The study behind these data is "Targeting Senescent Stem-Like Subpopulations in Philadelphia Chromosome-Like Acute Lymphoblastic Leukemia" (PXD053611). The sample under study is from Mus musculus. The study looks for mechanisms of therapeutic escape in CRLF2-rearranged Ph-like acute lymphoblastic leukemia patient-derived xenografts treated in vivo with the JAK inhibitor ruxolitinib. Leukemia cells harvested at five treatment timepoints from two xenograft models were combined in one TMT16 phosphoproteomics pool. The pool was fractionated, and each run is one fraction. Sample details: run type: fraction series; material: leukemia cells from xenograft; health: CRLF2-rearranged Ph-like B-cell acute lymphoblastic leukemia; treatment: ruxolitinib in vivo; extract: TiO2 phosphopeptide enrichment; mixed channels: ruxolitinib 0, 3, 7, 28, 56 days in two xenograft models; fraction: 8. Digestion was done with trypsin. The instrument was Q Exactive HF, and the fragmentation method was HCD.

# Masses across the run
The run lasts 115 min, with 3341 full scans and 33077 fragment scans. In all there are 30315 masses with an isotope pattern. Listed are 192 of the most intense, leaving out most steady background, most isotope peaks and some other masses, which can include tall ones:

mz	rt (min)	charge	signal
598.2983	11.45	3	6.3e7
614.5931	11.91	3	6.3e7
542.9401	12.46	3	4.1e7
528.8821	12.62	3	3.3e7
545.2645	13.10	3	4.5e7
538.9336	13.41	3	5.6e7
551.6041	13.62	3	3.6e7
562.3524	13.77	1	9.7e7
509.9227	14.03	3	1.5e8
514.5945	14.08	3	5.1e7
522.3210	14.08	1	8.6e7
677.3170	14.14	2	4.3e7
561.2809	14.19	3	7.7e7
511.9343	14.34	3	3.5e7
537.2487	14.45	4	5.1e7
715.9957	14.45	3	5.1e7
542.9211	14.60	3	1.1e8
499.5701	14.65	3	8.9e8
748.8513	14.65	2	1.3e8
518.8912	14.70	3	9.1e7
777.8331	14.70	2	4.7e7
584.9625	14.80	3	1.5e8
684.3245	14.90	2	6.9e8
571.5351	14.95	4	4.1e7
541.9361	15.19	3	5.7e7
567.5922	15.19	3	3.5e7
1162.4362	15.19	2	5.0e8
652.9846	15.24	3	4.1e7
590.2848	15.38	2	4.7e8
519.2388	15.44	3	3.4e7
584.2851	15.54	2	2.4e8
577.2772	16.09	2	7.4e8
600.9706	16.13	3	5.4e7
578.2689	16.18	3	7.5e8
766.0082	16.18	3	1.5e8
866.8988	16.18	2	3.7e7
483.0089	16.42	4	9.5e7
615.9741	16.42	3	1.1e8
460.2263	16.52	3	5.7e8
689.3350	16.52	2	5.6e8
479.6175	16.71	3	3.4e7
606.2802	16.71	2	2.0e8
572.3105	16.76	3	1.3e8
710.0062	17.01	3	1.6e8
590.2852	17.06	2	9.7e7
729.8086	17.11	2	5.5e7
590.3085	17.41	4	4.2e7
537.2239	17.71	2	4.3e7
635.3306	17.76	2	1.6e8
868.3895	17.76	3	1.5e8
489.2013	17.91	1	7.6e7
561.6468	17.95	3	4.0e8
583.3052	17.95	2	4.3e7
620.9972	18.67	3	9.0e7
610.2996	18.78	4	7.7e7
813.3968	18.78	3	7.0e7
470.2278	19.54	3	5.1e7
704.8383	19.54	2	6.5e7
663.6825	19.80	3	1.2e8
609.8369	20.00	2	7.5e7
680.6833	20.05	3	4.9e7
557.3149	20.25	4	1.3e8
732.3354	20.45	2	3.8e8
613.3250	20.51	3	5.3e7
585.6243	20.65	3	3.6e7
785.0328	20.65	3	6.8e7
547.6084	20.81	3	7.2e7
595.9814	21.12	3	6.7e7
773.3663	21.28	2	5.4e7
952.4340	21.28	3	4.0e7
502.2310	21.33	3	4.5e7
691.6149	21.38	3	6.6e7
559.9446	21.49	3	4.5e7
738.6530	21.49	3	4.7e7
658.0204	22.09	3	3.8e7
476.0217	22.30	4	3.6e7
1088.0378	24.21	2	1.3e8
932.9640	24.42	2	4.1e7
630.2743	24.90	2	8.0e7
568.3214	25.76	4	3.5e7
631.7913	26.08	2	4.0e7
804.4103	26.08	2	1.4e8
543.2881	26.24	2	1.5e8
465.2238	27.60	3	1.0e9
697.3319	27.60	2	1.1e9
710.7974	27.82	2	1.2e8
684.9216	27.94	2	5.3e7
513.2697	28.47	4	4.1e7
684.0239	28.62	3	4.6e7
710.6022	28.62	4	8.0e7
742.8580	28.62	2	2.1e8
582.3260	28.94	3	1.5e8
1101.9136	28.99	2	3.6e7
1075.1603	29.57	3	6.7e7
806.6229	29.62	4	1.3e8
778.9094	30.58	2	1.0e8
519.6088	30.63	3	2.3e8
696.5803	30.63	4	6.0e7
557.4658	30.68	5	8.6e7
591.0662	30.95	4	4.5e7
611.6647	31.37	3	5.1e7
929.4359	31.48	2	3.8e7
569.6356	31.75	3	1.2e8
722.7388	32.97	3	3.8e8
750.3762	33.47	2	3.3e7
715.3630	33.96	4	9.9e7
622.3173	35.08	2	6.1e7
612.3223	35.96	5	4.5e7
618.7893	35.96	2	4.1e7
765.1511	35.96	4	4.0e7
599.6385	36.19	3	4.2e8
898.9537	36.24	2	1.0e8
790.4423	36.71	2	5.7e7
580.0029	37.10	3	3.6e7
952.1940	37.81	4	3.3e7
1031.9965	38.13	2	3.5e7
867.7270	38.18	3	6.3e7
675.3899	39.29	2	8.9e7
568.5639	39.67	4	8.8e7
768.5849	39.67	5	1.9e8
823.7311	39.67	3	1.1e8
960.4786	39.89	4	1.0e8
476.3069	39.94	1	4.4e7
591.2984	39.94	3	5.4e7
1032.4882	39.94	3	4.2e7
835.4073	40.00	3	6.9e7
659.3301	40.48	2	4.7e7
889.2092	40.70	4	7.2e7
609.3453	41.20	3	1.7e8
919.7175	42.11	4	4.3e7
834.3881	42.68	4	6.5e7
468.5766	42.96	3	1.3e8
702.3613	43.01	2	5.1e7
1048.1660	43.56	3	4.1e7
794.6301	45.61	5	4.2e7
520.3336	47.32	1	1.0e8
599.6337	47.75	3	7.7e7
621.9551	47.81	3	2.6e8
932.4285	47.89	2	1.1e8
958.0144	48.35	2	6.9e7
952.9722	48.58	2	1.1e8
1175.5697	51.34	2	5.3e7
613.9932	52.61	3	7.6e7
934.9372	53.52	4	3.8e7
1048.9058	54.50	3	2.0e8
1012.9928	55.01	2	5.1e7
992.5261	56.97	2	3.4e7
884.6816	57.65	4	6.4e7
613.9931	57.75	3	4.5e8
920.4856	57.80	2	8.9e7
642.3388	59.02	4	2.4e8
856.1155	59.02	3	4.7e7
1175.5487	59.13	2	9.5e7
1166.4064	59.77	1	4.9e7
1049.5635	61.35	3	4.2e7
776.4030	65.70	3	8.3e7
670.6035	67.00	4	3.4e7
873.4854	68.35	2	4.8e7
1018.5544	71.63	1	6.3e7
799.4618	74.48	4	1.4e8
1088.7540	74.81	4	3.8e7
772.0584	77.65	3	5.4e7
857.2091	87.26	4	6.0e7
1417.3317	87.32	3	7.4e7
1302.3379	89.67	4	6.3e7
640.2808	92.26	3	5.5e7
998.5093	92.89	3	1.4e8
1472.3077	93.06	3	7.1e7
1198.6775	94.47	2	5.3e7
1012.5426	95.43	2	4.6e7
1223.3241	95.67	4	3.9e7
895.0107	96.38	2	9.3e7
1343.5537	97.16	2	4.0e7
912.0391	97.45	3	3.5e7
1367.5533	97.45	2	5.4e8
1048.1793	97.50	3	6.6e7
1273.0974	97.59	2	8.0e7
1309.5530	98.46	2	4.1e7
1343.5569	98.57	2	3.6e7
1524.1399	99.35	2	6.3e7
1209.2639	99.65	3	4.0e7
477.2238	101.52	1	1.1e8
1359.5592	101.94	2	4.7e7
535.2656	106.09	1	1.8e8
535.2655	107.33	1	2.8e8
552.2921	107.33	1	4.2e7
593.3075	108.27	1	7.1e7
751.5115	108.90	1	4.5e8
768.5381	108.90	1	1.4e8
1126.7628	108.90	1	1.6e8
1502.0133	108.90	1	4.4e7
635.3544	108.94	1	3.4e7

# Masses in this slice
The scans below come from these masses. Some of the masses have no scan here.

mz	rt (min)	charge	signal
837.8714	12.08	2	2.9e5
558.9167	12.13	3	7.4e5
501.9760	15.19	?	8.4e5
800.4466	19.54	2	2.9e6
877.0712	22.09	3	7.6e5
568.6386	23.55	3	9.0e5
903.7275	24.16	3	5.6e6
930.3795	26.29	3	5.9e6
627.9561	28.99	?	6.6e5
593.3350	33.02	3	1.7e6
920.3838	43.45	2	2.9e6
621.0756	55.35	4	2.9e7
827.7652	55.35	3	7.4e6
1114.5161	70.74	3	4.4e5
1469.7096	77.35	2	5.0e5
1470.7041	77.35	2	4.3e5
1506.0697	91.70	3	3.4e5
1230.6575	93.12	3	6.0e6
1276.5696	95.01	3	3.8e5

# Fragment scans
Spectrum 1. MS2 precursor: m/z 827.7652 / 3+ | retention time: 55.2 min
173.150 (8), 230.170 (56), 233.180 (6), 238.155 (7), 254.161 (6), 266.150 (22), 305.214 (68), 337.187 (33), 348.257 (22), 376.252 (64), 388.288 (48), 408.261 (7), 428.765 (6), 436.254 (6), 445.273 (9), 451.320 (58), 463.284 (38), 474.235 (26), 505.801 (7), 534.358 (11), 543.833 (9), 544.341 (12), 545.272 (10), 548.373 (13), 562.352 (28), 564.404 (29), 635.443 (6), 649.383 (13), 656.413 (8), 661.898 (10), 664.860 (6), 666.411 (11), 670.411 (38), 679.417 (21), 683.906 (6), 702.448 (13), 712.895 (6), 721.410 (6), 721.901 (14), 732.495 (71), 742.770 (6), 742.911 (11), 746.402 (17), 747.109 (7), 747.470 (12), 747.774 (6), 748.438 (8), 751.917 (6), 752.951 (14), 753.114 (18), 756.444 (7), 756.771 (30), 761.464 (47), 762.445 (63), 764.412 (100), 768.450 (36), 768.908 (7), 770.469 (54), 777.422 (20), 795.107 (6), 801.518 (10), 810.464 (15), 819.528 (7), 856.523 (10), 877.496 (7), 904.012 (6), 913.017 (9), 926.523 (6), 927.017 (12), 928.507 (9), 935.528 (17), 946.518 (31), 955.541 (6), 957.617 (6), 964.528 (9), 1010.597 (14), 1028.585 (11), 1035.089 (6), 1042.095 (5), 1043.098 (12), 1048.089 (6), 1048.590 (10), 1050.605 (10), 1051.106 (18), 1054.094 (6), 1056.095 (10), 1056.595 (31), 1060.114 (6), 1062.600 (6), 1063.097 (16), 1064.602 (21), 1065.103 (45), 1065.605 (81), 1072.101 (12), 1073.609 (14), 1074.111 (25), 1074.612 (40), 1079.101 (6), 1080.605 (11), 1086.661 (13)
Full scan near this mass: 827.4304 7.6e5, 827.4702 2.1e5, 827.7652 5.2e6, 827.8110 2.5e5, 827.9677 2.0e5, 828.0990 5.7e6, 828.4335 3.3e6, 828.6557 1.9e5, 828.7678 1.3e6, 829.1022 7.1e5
Assignment: (tmtpro)-ASVSDLS(ph)PRERS(ph)PALK(tmtpro), probability 99%
What each peak is: y1 451.320; y2 564.404; y3 635.443; y4 732.495; b1 376.252; b2 463.284; b3 562.352; b4 649.383; b5 764.412; b6 877.496; y5-H3PO4 801.518; y6-H3PO4 957.617; y7-H3PO4 1086.661; y7-H3PO4 2+ 543.833; y9-H3PO4 2+ 670.411; b2-H2O 445.273; b3-H2O 544.341; b5-H2O 746.402; b7-H3PO4 946.518; b10-H3PO4 2+ 664.860; b11-H3PO4 2+ 742.911; a1 348.257; a3 534.358; precursor-H3PO4 3+ 795.107; tag ion 305.214

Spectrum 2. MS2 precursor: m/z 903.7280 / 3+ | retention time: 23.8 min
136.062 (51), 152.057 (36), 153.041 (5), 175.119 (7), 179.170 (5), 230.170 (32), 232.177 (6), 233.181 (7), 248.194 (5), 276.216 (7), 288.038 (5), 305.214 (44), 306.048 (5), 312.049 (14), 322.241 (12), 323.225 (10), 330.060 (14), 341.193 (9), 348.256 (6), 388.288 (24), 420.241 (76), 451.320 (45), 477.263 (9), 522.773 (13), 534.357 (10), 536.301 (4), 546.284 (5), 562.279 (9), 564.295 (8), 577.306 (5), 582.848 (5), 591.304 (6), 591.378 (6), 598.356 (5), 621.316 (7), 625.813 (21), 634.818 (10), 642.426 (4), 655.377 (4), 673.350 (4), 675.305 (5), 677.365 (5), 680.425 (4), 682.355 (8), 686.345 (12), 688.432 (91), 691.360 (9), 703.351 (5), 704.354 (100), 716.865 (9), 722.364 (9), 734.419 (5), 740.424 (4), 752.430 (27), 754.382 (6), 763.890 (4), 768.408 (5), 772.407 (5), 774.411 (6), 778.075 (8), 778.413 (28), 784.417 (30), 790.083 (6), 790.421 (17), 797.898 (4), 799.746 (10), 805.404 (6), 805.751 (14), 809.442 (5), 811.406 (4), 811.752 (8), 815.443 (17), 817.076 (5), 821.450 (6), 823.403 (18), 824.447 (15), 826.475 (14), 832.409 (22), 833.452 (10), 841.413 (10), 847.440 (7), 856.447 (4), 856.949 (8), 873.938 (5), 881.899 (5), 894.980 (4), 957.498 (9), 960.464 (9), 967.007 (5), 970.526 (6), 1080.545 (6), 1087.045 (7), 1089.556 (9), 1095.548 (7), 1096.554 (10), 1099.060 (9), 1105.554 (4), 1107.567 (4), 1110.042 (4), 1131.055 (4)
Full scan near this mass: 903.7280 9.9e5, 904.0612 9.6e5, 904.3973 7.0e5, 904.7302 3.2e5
Assignment: (tmtpro)-DGSGTPS(ph)RHSLSGS(ph)S(ph)PGM(ox)K(tmtpro), probability 50%; or (tmtpro)-DGSGTPS(ph)RHSLS(ph)GSS(ph)PGM(ox)K(tmtpro), probability 20%; or (tmtpro)-DGSGT(ph)PSRHSLSGS(ph)S(ph)PGM(ox)K(tmtpro), probability 15%; or (tmtpro)-DGSGT(ph)PSRHSLS(ph)GSS(ph)PGM(ox)K(tmtpro), probability 5%
What each peak is for the first candidate: y1 451.320; y2 598.356; y3 655.377; y4 752.430; b1 420.241; b2 477.263; b3 564.295; b4 621.316; b5 722.364; y2-CH4SO 534.357; y3-CH4SO 591.378; y4-CH4SO 688.432; y4-H2O 734.419; y5-H3PO4 821.450; b3-H2O 546.284; b5-H2O 704.354; b8-H3PO4 2+ 522.773; b9-H3PO4 2+ 591.304; b10-H3PO4 2+ 634.818; b11-H3PO4 2+ 691.360; a3 536.301; tag ion 305.214

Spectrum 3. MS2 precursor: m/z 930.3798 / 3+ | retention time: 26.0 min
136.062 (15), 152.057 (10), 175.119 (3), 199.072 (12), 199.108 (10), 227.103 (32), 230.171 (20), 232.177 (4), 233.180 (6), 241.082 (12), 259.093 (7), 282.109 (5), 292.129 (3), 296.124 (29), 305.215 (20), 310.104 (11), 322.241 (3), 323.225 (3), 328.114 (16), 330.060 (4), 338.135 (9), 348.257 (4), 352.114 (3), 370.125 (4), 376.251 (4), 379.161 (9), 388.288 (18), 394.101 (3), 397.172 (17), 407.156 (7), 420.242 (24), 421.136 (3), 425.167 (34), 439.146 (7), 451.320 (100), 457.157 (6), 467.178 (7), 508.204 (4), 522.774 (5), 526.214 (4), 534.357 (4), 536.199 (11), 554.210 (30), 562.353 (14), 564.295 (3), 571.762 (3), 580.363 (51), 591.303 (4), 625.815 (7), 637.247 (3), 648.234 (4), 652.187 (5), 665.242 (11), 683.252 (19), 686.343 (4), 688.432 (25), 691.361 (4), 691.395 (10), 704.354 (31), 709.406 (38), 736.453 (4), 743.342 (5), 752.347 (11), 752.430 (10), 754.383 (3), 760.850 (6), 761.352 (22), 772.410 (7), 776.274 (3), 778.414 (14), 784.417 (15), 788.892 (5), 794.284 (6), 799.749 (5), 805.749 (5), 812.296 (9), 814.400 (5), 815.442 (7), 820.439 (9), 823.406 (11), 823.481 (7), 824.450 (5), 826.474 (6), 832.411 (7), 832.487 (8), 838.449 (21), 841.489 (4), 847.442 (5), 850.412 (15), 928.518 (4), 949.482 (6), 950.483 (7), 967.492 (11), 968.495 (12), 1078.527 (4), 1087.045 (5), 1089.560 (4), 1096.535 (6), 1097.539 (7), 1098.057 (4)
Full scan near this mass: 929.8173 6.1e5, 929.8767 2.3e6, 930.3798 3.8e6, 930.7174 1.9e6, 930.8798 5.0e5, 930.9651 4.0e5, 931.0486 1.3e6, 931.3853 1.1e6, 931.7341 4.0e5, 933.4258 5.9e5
Assignment: (tmtpro)-DGSGT(ph)PSRHSLS(ph)GS(ph)S(ph)PGM(ox)K(tmtpro), probability 25%; or (tmtpro)-DGSGT(ph)PSRHS(ph)LSGS(ph)S(ph)PGM(ox)K(tmtpro), probability 5%; or (tmtpro)-DGSGT(ph)PSRHS(ph)LS(ph)GSS(ph)PGM(ox)K(tmtpro), probability 5%
What each peak is for the first candidate: y1 451.320; y4 752.430; b1 420.242; b3 564.295; b8 2+ 571.762; y2-CH4SO 534.357; y4-CH4SO 688.432; b5-H3PO4 704.354; b8-H3PO4 2+ 522.774; b9-H3PO4 2+ 591.303; b11-H3PO4 2+ 691.361; tag ion 305.215

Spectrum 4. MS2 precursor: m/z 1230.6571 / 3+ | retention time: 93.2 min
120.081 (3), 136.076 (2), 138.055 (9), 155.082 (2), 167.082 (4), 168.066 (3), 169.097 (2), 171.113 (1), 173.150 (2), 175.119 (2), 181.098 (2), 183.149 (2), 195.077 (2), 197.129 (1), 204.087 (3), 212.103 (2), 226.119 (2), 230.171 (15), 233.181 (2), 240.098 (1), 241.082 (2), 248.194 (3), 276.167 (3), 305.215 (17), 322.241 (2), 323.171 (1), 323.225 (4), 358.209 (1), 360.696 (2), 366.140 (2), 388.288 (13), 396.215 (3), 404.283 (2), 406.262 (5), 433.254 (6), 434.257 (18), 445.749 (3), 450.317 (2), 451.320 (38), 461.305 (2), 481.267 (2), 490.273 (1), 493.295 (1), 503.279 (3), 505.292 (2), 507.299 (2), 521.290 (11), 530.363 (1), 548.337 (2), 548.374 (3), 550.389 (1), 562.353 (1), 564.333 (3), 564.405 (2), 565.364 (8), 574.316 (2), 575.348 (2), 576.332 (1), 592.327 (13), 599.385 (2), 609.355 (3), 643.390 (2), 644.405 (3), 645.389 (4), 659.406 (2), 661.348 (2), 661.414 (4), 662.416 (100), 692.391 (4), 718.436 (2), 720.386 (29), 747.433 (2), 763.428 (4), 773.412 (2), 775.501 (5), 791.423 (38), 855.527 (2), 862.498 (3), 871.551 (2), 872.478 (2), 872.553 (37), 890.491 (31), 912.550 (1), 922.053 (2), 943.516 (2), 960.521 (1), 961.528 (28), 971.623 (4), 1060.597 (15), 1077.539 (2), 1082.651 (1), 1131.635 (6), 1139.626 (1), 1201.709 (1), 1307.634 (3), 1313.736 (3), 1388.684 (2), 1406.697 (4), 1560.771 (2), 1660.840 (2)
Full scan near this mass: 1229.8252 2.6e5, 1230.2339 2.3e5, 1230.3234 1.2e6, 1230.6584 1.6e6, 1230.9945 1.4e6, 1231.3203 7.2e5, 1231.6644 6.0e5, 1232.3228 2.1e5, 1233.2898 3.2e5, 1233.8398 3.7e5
Assignment: (tmtpro)-ESAQAVAVALS(ph)PK(tmtpro)ESSEDTEVPLPNK(tmtpro) as its M+1 isotope, probability 98%
What each peak is: y1 451.320; y2 565.364; y3 662.416; y4 775.501; y5 872.553; y6 971.623; y8 1201.709; y15 2+ 1139.626; b1 434.257; b2 521.290; b3 592.327; b4 720.386; b5 791.423; b6 890.491; b7 961.528; b8 1060.597; b9 1131.635; y2-NH3 548.337; y3-H2O 644.405; y3-NH3 645.389; y5-NH3 855.527; y7-H2O 1082.651; b2-H2O 503.279; b3-H2O 574.316; b5-H2O 773.412; b6-H2O 872.478; b7-H2O 943.516; b11-H3PO4 1313.736; b13-H3PO4 2+ 922.053; a1 406.262; a2 493.295; a3 564.333; a4 692.391; a5 763.428; a6 862.498; internal AV 171.113; internal VP 197.129; internal PN 212.103; internal PK(tmtpro) 530.363; internal K(tmtpro)E 562.353; internal PK(tmtpro)E 659.406; tag ion 305.215

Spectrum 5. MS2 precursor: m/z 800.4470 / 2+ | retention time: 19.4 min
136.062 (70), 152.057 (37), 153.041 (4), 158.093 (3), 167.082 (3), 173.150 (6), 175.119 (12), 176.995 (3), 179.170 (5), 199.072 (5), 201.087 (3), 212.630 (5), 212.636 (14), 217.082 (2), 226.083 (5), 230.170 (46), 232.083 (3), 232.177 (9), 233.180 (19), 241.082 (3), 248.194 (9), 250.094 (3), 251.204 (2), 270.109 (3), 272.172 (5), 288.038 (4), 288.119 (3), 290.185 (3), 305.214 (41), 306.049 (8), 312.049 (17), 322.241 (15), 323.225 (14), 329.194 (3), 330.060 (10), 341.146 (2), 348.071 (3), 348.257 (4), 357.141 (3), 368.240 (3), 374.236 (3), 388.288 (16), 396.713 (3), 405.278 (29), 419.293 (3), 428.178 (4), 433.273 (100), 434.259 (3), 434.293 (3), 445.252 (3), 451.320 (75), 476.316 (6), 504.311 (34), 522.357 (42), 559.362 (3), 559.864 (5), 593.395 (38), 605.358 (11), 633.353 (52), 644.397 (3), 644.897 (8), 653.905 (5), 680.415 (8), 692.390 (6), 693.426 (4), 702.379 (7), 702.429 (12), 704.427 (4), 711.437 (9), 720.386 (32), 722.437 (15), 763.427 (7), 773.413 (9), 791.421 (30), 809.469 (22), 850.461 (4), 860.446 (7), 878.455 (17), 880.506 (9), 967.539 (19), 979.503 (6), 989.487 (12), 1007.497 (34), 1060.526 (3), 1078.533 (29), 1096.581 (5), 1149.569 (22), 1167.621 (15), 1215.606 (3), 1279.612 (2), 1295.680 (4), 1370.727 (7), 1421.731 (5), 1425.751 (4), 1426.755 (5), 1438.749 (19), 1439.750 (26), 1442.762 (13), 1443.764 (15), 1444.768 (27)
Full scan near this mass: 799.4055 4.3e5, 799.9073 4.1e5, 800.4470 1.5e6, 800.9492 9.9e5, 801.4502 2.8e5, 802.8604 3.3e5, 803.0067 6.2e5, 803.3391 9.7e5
Assignment: (tmtpro)-QAESASEAAK(tmtpro), probability 99%
What each peak is: y1 451.320; y2 522.357; y3 593.395; y4 722.437; y5 809.469; y6 880.506; y7 967.539; y8 1096.581; y9 1167.621; b1 433.273; b2 504.311; b3 633.353; b4 720.386; b5 791.421; b6 878.455; b7 1007.497; b8 1078.533; b9 1149.569; y1-NH3 434.293; y4-H2O 704.427; b4-H2O 702.379; b5-H2O 773.413; b6-H2O 860.446; b7-H2O 989.487; b8-H2O 1060.526; a1 405.278; a2 476.316; a3 605.358; a4 692.390; a5 763.427; a6 850.461; a7 979.503; internal ES-H2O 199.072; internal AE 201.087; internal ES 217.082; internal AES-H2O 270.109; internal AES 288.119; tag ion 305.214

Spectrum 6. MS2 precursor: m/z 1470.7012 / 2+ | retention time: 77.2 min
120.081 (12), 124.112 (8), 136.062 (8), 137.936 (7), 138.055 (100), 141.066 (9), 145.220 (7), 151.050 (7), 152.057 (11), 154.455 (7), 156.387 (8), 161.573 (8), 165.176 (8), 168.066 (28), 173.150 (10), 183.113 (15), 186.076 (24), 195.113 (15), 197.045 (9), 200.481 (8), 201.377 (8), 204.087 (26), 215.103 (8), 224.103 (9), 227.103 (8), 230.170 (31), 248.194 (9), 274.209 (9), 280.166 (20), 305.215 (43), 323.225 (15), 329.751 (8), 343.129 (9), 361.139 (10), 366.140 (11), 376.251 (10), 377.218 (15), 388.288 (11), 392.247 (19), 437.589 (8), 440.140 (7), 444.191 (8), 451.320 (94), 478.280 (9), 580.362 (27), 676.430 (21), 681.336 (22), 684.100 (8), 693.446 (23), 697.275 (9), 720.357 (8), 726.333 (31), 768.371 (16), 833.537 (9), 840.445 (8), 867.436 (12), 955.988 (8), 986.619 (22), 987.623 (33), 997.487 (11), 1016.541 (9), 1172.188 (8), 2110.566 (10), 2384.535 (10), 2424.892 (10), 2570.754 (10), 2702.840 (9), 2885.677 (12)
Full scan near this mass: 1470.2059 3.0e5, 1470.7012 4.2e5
Assignment: (tmtpro)-SSSDSVEEETVDSDT(ph)PPVLEK(tmtpro) as its M+2 isotope, probability 45%; or (tmtpro)-SSSDSVEEETVDS(ph)DTPPVLEK(tmtpro) as its M+2 isotope, probability 30%; or (tmtpro)-SSSDSVEEET(ph)VDSDTPPVLEK(tmtpro) as its M+2 isotope, probability 15%
What each peak is for the first candidate: y1 451.320; y2 580.362; y3 693.446; y6 986.619; b1 392.247; b4 681.336; b5 768.371; b6 867.436; tag ion 305.215; y6 isotope 987.623

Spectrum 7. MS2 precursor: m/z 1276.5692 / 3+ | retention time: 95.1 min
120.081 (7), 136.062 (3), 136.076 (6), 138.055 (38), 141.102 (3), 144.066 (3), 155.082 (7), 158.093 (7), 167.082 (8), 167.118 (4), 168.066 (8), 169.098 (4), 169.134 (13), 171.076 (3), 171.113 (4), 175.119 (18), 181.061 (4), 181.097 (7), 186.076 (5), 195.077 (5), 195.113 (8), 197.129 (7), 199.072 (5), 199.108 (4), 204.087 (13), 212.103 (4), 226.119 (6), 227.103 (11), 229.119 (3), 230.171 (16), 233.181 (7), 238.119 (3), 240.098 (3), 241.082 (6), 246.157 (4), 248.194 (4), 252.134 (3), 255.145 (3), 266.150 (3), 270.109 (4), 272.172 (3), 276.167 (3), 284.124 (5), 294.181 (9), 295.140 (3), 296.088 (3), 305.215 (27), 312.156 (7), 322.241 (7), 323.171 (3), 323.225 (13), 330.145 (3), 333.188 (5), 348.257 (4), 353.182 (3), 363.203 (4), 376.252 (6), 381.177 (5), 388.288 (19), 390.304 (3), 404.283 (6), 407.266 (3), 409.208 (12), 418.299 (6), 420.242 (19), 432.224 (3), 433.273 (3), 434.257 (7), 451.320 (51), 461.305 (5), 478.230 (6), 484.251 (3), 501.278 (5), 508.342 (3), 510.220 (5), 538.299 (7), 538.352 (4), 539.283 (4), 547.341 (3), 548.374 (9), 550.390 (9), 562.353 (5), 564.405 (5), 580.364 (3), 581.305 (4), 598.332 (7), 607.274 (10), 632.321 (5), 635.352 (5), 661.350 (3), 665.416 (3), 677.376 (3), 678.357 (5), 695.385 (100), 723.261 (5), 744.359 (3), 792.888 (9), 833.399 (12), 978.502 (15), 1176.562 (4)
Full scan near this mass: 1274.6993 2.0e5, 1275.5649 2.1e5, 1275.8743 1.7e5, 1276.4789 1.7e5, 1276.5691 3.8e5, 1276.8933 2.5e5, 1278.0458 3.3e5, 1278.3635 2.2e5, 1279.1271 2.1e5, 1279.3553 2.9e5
Assignment: (tmtpro)-DPDSNPY(ph)SLLDTSEPEPPVDS(ph)EPGEPPPASAR as its M+1 isotope, probability 50%; or (tmtpro)-DPDSNPYS(ph)LLDTSEPEPPVDS(ph)EPGEPPPASAR as its M+1 isotope, probability 30%; or (tmtpro)-DPDSNPYSLLDTS(ph)EPEPPVDS(ph)EPGEPPPASAR as its M+1 isotope, probability 5%
What each peak is for the first candidate: y1 175.119; y2 246.157; y3 333.188; y5 501.278; y6 598.332; y7 695.385; y10 978.502; b1 420.242; b3 632.321; b5 833.399; y1-NH3 158.093; y5-NH3 484.251; y6-NH3 581.305; y7-H2O 677.376; y7-NH3 678.357; y9-H2O 2+ 432.224; y12-H3PO4 1176.562; y15-H3PO4 2+ 744.359; y16-H3PO4 2+ 792.888; internal PPA 266.150; internal EPG 284.124; internal PPV 294.181; internal PVD 312.156; internal PPAS 353.182; internal PPPA 363.203; internal PGEP 381.177; internal PPVD 409.208; internal PGEPP 478.230; Y immonium 136.076; tag ion 305.215

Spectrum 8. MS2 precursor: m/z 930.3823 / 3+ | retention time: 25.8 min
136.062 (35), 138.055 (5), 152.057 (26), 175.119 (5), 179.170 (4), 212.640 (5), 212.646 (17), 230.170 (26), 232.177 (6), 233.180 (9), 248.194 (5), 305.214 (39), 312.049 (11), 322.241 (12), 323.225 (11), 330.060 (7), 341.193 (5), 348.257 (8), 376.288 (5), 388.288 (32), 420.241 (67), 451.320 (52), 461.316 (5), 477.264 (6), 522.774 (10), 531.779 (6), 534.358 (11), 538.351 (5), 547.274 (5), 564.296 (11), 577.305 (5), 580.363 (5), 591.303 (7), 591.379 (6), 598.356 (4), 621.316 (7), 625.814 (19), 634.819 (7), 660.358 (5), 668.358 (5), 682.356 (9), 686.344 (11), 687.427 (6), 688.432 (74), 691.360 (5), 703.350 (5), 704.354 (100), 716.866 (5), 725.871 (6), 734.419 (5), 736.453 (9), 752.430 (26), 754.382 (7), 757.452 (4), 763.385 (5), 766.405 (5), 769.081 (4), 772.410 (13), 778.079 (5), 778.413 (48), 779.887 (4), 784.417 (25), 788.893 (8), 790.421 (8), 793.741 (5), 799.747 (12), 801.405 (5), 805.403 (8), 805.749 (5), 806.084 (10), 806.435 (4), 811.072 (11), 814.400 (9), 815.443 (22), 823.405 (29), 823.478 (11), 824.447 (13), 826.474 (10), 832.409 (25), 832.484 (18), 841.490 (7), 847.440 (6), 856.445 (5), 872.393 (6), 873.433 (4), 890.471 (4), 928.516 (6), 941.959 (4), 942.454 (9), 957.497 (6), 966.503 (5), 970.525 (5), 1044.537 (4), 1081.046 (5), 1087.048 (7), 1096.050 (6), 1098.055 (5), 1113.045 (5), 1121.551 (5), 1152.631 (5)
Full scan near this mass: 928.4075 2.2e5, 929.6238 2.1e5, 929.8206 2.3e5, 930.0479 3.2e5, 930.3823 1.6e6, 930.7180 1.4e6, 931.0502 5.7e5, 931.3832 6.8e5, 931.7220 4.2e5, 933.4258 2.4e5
Assignment: (tmtpro)-DGSGT(ph)PSRHSLS(ph)GS(ph)S(ph)PGM(ox)K(tmtpro), probability 85%; or (tmtpro)-DGSGTPS(ph)RHSLS(ph)GS(ph)S(ph)PGM(ox)K(tmtpro), probability 10%
What each peak is for the first candidate: y1 451.320; y2 598.356; y4 752.430; b1 420.241; b2 477.264; b3 564.296; b4 621.316; y2-CH4SO 534.358; y3-CH4SO 591.379; y4-CH4SO 688.432; y4-H2O 734.419; b5-H3PO4 704.354; b6-H3PO4 801.405; b8-H3PO4 1044.537; b8-H3PO4 2+ 522.774; b9-H3PO4 2+ 591.303; b10-H3PO4 2+ 634.819; b11-H3PO4 2+ 691.360; internal PSR 341.193; tag ion 305.214

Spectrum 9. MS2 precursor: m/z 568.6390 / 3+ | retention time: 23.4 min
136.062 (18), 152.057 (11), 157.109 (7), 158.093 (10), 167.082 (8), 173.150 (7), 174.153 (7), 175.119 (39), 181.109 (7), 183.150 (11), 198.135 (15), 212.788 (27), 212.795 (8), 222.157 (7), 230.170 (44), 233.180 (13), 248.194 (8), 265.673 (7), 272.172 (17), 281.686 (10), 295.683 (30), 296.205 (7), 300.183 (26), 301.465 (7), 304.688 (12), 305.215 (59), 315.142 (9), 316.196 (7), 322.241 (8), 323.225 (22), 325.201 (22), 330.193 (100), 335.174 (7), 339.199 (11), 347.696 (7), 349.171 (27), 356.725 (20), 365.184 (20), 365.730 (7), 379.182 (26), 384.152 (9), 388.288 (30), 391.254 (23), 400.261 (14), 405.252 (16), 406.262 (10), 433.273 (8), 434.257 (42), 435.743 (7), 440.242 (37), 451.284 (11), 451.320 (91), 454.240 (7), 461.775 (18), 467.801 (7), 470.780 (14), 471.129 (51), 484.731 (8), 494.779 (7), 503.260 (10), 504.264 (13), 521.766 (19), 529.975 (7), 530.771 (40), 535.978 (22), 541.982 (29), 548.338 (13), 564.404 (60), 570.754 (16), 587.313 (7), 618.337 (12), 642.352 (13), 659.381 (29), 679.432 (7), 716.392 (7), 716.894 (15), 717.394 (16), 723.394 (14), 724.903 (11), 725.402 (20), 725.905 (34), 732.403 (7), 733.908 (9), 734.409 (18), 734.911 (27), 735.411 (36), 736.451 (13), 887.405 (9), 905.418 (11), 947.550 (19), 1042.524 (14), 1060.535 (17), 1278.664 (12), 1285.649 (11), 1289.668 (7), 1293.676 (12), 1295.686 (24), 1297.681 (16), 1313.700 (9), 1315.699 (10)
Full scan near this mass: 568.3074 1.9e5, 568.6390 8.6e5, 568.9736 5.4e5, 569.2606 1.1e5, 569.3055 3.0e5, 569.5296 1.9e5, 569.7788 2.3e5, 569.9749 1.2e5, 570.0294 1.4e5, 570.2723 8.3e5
Assignment: (tmtpro)-ERS(ph)PNGDIK(tmtpro), probability 99%
What each peak is: y1 451.320; y2 564.404; y3 679.432; y4 736.451; y6 947.550; b1 434.257; b2 2+ 295.683; b3 2+ 379.182; b5 2+ 484.731; b7 2+ 570.754; b3-H3PO4 659.381; b3-H3PO4 2+ 330.193; b5-H3PO4 2+ 435.743; b7-H3PO4 1042.524; b7-H3PO4 2+ 521.766; a1 406.262; precursor-H3PO4 3+ 535.978; internal PNGD 384.152; tag ion 305.215

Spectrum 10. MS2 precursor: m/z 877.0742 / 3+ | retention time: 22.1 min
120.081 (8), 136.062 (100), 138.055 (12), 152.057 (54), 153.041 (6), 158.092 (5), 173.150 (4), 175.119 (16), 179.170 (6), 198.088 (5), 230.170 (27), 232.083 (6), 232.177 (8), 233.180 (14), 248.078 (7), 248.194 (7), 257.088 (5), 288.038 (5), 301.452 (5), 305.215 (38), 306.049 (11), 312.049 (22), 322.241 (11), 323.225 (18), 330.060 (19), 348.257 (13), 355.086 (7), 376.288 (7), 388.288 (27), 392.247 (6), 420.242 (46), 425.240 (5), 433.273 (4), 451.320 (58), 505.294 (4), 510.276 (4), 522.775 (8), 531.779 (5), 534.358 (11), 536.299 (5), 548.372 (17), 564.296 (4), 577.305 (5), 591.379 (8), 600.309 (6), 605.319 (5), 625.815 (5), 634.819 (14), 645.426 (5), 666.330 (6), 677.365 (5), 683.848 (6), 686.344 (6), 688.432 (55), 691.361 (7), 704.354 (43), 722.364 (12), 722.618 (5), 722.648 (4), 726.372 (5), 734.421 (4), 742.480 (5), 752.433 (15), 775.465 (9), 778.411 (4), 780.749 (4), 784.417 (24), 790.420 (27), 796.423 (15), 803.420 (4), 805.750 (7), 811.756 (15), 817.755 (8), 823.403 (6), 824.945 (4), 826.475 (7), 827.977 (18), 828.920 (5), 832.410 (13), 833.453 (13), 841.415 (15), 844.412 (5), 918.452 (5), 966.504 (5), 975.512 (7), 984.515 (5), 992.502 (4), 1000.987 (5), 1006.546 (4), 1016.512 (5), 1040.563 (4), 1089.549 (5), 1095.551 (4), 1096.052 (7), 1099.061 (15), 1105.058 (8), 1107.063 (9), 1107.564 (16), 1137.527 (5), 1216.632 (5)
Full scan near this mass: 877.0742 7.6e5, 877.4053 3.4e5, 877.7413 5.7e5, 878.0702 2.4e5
Compared with scan 8, this peptide measures about 159.92 Da lighter. Shared peaks include that scan's b1, b3, y1 and y4.
Assignment: (tmtpro)-DGSGTPSRHS(ph)LSGSS(ph)PGM(ox)K(tmtpro), probability 50%; or (tmtpro)-DGSGTPSRHS(ph)LS(ph)GSSPGM(ox)K(tmtpro), probability 20%; or (tmtpro)-DGSGTPSRHS(ph)LSGS(ph)SPGM(ox)K(tmtpro), probability 15%; or (tmtpro)-DGSGTPS(ph)RHSLSGSS(ph)PGM(ox)K(tmtpro), probability 5%
What each peak is for the first candidate: y1 451.320; y4 752.433; b1 420.242; b3 564.296; b5 722.364; b8 2+ 531.779; b9 2+ 600.309; y2-CH4SO 534.358; y3-CH4SO 591.379; y4-CH4SO 688.432; y4-H2O 734.421; b5-H2O 704.354; b8-H2O 2+ 522.775; b10-H3PO4 2+ 634.819; b11-H3PO4 2+ 691.361; a1 392.247; a3 536.299; precursor-H3PO4 3+ 844.412; tag ion 305.215

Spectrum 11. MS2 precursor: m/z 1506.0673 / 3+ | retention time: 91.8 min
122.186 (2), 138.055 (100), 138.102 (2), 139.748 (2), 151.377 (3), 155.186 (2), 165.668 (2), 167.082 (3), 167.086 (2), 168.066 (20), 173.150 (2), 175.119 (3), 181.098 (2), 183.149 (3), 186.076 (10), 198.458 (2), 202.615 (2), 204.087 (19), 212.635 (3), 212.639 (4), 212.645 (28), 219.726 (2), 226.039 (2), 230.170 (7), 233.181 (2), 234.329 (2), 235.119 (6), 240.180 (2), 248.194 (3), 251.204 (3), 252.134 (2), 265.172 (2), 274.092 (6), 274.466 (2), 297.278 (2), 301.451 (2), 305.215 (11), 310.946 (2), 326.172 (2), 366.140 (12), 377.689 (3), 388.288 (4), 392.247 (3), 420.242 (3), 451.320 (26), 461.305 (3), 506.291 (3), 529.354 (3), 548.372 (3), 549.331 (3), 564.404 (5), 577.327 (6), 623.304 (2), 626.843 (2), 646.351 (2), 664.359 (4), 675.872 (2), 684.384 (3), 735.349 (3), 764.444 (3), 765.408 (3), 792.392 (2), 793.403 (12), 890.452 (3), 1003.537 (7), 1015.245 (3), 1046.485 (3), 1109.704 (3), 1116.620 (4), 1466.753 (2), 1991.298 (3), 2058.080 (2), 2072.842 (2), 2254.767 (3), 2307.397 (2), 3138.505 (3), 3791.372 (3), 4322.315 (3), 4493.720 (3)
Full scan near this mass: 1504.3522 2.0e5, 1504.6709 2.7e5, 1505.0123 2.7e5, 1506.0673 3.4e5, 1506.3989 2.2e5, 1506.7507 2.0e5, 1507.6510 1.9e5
Assignment: (tmtpro)-SGGASEPLLPHQPSLETQLYC(cam)GQAEGGSEGPSTS(ph)GTLK(tmtpro), probability 20%; or (tmtpro)-SGGASEPLLPHQPSLETQLYC(cam)GQAEGGS(ph)EGPSTSGTLK(tmtpro), probability 20%; or (tmtpro)-SGGASEPLLPHQPSLETQLYC(cam)GQAEGGSEGPS(ph)TSGTLK(tmtpro), probability 15%; or (tmtpro)-SGGASEPLLPHQPSLETQLYC(cam)GQAEGGSEGPST(ph)SGTLK(tmtpro), probability 10%
What each peak is for the first candidate: y1 451.320; y2 564.404; b1 392.247; b3 506.291; b4 577.327; b5 664.359; b6 793.403; b7 890.452; b8 1003.537; b9 1116.620; b11 2+ 675.872; b5-H2O 646.351; b28-H2O 3138.505; a4 549.331; a6 765.408; tag ion 305.215

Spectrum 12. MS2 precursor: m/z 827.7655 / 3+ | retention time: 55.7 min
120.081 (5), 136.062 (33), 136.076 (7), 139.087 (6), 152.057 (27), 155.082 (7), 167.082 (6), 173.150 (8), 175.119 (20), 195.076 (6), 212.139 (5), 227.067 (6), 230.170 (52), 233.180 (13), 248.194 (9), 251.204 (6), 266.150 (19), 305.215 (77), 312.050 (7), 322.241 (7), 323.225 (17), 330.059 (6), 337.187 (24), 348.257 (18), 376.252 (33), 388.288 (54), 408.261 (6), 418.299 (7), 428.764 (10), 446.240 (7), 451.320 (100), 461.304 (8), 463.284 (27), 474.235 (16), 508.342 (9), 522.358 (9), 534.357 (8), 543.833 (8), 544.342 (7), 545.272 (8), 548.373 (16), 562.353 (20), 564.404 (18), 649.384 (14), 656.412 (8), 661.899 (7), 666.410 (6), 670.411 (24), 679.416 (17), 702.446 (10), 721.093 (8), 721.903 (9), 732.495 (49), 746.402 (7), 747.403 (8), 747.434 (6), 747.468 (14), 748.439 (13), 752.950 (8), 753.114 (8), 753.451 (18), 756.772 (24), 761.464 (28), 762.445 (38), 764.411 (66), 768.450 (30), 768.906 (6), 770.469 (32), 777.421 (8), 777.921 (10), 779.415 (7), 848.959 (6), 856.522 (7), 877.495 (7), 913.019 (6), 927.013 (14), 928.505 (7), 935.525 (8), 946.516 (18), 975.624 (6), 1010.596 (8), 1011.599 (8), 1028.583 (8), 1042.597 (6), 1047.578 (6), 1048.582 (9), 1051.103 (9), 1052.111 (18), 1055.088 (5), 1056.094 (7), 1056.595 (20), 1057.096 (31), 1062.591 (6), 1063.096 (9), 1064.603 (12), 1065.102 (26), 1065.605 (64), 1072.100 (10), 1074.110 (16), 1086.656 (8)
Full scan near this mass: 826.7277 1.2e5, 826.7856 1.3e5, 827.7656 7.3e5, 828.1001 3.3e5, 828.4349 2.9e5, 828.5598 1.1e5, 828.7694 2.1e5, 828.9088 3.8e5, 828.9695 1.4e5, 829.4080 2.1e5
The same precursor as scan 1 and at about the same time. The peaks in common include that scan's b2, b3, b4, b5, b6, y1, y2 and y4.
Assignment: (tmtpro)-ASVSDLS(ph)PRERS(ph)PALK(tmtpro), probability 99%
What each peak is: y1 451.320; y2 564.404; y4 732.495; b1 376.252; b2 463.284; b3 562.353; b4 649.384; b5 764.411; b6 877.495; y7-H3PO4 1086.656; y7-H3PO4 2+ 543.833; y9-H3PO4 2+ 670.411; b3-H2O 544.342; b5-H2O 746.402; b7-H3PO4 946.516; a1 348.257; a3 534.357; tag ion 305.215

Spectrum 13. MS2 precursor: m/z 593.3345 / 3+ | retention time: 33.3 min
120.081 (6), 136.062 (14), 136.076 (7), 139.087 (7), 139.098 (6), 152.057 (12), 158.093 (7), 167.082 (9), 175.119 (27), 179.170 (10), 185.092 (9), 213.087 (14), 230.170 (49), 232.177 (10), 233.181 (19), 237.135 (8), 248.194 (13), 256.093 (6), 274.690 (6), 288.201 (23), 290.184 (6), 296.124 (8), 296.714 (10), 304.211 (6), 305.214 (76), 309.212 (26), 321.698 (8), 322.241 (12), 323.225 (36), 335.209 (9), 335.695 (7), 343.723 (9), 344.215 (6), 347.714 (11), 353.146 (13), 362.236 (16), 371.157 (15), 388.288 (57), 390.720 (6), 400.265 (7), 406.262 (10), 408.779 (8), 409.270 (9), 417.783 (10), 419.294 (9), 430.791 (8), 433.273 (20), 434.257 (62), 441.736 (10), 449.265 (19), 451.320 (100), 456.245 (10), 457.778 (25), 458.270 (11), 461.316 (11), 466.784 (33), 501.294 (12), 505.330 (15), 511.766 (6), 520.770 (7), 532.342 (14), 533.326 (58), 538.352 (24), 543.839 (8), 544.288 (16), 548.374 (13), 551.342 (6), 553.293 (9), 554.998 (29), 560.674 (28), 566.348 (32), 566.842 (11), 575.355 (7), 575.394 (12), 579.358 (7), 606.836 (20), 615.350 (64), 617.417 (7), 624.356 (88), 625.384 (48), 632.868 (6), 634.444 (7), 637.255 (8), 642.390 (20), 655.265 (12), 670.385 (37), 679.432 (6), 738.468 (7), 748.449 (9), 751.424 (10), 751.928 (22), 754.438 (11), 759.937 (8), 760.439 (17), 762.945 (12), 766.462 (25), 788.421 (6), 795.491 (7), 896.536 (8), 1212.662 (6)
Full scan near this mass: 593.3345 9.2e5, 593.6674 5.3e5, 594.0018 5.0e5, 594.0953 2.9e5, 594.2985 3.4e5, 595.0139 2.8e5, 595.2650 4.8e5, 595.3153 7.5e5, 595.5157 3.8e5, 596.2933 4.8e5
Assignment: (tmtpro)-RRS(ph)LDSLDK(tmtpro), probability 90%
What each peak is: y1 451.320; y2 566.348; y3 679.432; y4 766.462; b1 461.316; b2 617.417; b2 2+ 309.212; y4-H2O 748.449; b3-H3PO4 2+ 343.723; b4-H3PO4 2+ 400.265; b5-H3PO4 2+ 457.778; b6-H3PO4 2+ 501.294; b8-H3PO4 2+ 615.350; precursor-H3PO4 3+ 560.674; tag ion 305.214

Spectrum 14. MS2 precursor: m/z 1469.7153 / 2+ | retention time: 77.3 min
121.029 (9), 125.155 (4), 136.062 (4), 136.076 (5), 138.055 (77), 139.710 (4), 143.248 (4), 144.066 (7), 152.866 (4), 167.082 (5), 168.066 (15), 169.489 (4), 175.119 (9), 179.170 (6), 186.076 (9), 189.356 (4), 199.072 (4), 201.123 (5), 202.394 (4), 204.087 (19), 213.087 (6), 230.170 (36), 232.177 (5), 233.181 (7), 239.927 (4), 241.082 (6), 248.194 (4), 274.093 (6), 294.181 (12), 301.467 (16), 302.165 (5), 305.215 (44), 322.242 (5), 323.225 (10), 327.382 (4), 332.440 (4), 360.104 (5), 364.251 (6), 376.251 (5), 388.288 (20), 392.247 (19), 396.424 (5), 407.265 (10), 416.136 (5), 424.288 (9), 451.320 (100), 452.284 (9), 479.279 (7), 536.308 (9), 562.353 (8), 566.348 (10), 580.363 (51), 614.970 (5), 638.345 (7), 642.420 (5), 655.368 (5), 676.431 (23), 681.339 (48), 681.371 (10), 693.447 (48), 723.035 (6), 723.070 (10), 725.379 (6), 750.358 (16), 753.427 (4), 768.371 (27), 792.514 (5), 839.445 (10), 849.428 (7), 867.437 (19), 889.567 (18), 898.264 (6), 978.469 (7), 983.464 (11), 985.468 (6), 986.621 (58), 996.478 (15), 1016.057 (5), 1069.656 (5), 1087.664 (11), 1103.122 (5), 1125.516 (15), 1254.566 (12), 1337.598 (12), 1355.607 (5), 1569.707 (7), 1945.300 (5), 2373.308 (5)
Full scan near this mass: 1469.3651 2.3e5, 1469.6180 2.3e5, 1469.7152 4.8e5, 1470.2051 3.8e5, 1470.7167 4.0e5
Assignment: (tmtpro)-SSSDSVEEETVDS(ph)DTPPVLEK(tmtpro), probability 55%; or (tmtpro)-SSSDSVEEETVDSDT(ph)PPVLEK(tmtpro), probability 35%
What each peak is for the first candidate: y1 451.320; y2 580.363; y3 693.447; y4 792.514; y5 889.567; y6 986.621; y7 1087.664; b1 392.247; b2 479.279; b4 681.339; b5 768.371; b6 867.437; b7 996.478; b8 1125.516; b9 1254.566; b10 1355.607; b12 1569.707; y2-H2O 562.353; y7-H2O 1069.656; b5-H2O 750.358; b6-H2O 849.428; b7-H2O 978.469; b10-H2O 1337.598; a1 364.251; a6 839.445; internal TV 201.123; internal PPV 294.181; internal PPVL 407.265; internal PPVLE 536.308; tag ion 305.215

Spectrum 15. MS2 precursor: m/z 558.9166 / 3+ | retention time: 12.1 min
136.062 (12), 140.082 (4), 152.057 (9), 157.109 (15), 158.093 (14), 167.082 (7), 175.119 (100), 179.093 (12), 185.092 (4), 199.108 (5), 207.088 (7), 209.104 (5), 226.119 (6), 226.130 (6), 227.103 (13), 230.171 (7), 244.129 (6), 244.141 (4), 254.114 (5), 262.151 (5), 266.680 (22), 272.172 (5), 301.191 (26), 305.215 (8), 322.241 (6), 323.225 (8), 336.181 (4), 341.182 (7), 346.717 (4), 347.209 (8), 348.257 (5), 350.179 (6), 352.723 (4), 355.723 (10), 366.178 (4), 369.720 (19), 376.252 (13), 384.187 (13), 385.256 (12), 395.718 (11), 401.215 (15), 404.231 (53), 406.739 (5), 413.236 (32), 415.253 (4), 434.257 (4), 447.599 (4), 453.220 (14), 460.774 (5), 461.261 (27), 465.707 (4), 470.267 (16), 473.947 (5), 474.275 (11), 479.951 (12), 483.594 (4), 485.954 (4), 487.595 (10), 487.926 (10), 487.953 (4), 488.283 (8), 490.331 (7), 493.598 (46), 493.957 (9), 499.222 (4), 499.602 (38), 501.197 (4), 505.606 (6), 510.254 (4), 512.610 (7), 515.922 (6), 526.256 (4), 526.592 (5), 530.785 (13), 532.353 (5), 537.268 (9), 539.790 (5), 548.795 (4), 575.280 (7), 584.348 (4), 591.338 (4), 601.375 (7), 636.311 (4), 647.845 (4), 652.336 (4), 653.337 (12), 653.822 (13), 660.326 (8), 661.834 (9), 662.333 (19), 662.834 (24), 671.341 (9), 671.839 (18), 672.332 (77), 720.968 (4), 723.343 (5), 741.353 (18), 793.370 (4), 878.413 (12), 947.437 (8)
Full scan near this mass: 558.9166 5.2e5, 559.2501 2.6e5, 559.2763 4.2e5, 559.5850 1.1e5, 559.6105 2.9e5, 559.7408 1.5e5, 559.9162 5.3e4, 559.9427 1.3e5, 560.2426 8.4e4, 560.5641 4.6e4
Assignment: (tmtpro)-ARS(ph)HS(ph)PSSPER, probability 99%
What each peak is: y1 175.119; y3 401.215; y5 575.280; y6 672.332; b1 376.252; b2 532.353; b2 2+ 266.680; b3 2+ 350.179; y1-H2O 157.109; y1-NH3 158.093; y3-NH3 384.187; y7-H3PO4 741.353; y8-H3PO4 878.413; b3-H3PO4 601.375; b3-H3PO4 2+ 301.191; b4-H3PO4 2+ 369.720; b5-H3PO4 2+ 453.220; a1 348.257; precursor-H3PO4 3+ 526.256; tag ion 305.215; precursor-H3PO4 3+ isotope 526.592

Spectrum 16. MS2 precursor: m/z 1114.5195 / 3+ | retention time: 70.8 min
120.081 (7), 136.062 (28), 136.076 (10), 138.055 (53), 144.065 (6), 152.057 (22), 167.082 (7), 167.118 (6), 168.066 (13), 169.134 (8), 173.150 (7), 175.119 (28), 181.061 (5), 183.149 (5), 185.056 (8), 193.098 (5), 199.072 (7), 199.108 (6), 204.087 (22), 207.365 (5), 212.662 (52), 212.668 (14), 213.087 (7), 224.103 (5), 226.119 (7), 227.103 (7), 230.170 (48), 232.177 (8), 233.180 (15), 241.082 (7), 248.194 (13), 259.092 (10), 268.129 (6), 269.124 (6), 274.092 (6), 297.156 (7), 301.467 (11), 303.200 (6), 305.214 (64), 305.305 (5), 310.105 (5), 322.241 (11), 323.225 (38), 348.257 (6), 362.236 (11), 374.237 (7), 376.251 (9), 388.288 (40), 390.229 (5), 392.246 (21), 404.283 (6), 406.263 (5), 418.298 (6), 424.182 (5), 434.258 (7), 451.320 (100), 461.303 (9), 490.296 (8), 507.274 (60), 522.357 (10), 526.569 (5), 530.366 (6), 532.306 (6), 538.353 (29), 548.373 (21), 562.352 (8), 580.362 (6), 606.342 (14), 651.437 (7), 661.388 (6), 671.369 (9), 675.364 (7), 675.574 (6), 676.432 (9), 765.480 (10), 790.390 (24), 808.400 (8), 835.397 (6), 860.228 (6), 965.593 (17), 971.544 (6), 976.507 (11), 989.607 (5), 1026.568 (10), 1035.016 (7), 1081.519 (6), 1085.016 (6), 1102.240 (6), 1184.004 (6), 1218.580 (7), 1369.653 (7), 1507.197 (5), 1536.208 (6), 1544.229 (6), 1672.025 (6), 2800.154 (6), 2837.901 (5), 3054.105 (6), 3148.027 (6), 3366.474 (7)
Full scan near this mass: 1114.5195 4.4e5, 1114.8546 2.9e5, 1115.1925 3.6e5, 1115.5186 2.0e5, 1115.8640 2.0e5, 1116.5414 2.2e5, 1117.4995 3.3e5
Assignment: (tmtpro)-SDVS(ph)DQEEDEESERC(cam)PVSINLSK(tmtpro) as its M+1 isotope, probability 90%; or (tmtpro)-SDVSDQEEDEES(ph)ERC(cam)PVSINLSK(tmtpro) as its M+1 isotope, probability 5%
What each peak is for the first candidate: y1 451.320; y2 538.353; y3 651.437; y4 765.480; y6 965.593; y14 2+ 976.507; b1 392.246; b2 507.274; b3 606.342; y4-H2O 2+ 374.237; y18-NH3 2+ 1218.580; b4-H3PO4 675.364; b5-H3PO4 790.390; precursor-H3PO4 3+ 1081.519; tag ion 305.214

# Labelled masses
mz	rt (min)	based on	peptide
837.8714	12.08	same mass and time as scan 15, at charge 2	(tmtpro)-ARS(ph)HS(ph)PSSPER
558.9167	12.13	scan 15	(tmtpro)-ARS(ph)HS(ph)PSSPER
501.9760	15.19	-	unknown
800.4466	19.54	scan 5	(tmtpro)-QAESASEAAK(tmtpro)
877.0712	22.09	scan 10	(tmtpro)-DGSGTPSRHS(ph)LSGSS(ph)PGM(ox)K(tmtpro) (site uncertain)
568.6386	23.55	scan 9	(tmtpro)-ERS(ph)PNGDIK(tmtpro)
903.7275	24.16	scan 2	(tmtpro)-DGSGTPS(ph)RHSLSGS(ph)S(ph)PGM(ox)K(tmtpro) (site uncertain)
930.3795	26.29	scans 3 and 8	(tmtpro)-DGSGT(ph)PSRHSLS(ph)GS(ph)S(ph)PGM(ox)K(tmtpro) (site uncertain)
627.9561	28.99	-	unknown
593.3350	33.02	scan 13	(tmtpro)-RRS(ph)LDSLDK(tmtpro)
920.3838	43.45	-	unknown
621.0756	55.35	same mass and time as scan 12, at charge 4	(tmtpro)-ASVSDLS(ph)PRERS(ph)PALK(tmtpro)
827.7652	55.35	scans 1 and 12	(tmtpro)-ASVSDLS(ph)PRERS(ph)PALK(tmtpro)
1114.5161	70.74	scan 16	(tmtpro)-SDVS(ph)DQEEDEESERC(cam)PVSINLSK(tmtpro) as its M+1 isotope (site uncertain)
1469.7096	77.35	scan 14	(tmtpro)-SSSDSVEEETVDS(ph)DTPPVLEK(tmtpro) (site uncertain)
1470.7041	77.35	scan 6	(tmtpro)-SSSDSVEEETVDSDT(ph)PPVLEK(tmtpro) as its M+2 isotope (site uncertain)
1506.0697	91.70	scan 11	(tmtpro)-SGGASEPLLPHQPSLETQLYC(cam)GQAEGGSEGPSTS(ph)GTLK(tmtpro) (only a guess)
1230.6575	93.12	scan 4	(tmtpro)-ESAQAVAVALS(ph)PK(tmtpro)ESSEDTEVPLPNK(tmtpro) as its M+1 isotope
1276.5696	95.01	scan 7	(tmtpro)-DPDSNPY(ph)SLLDTSEPEPPVDS(ph)EPGEPPPASAR as its M+1 isotope (site uncertain)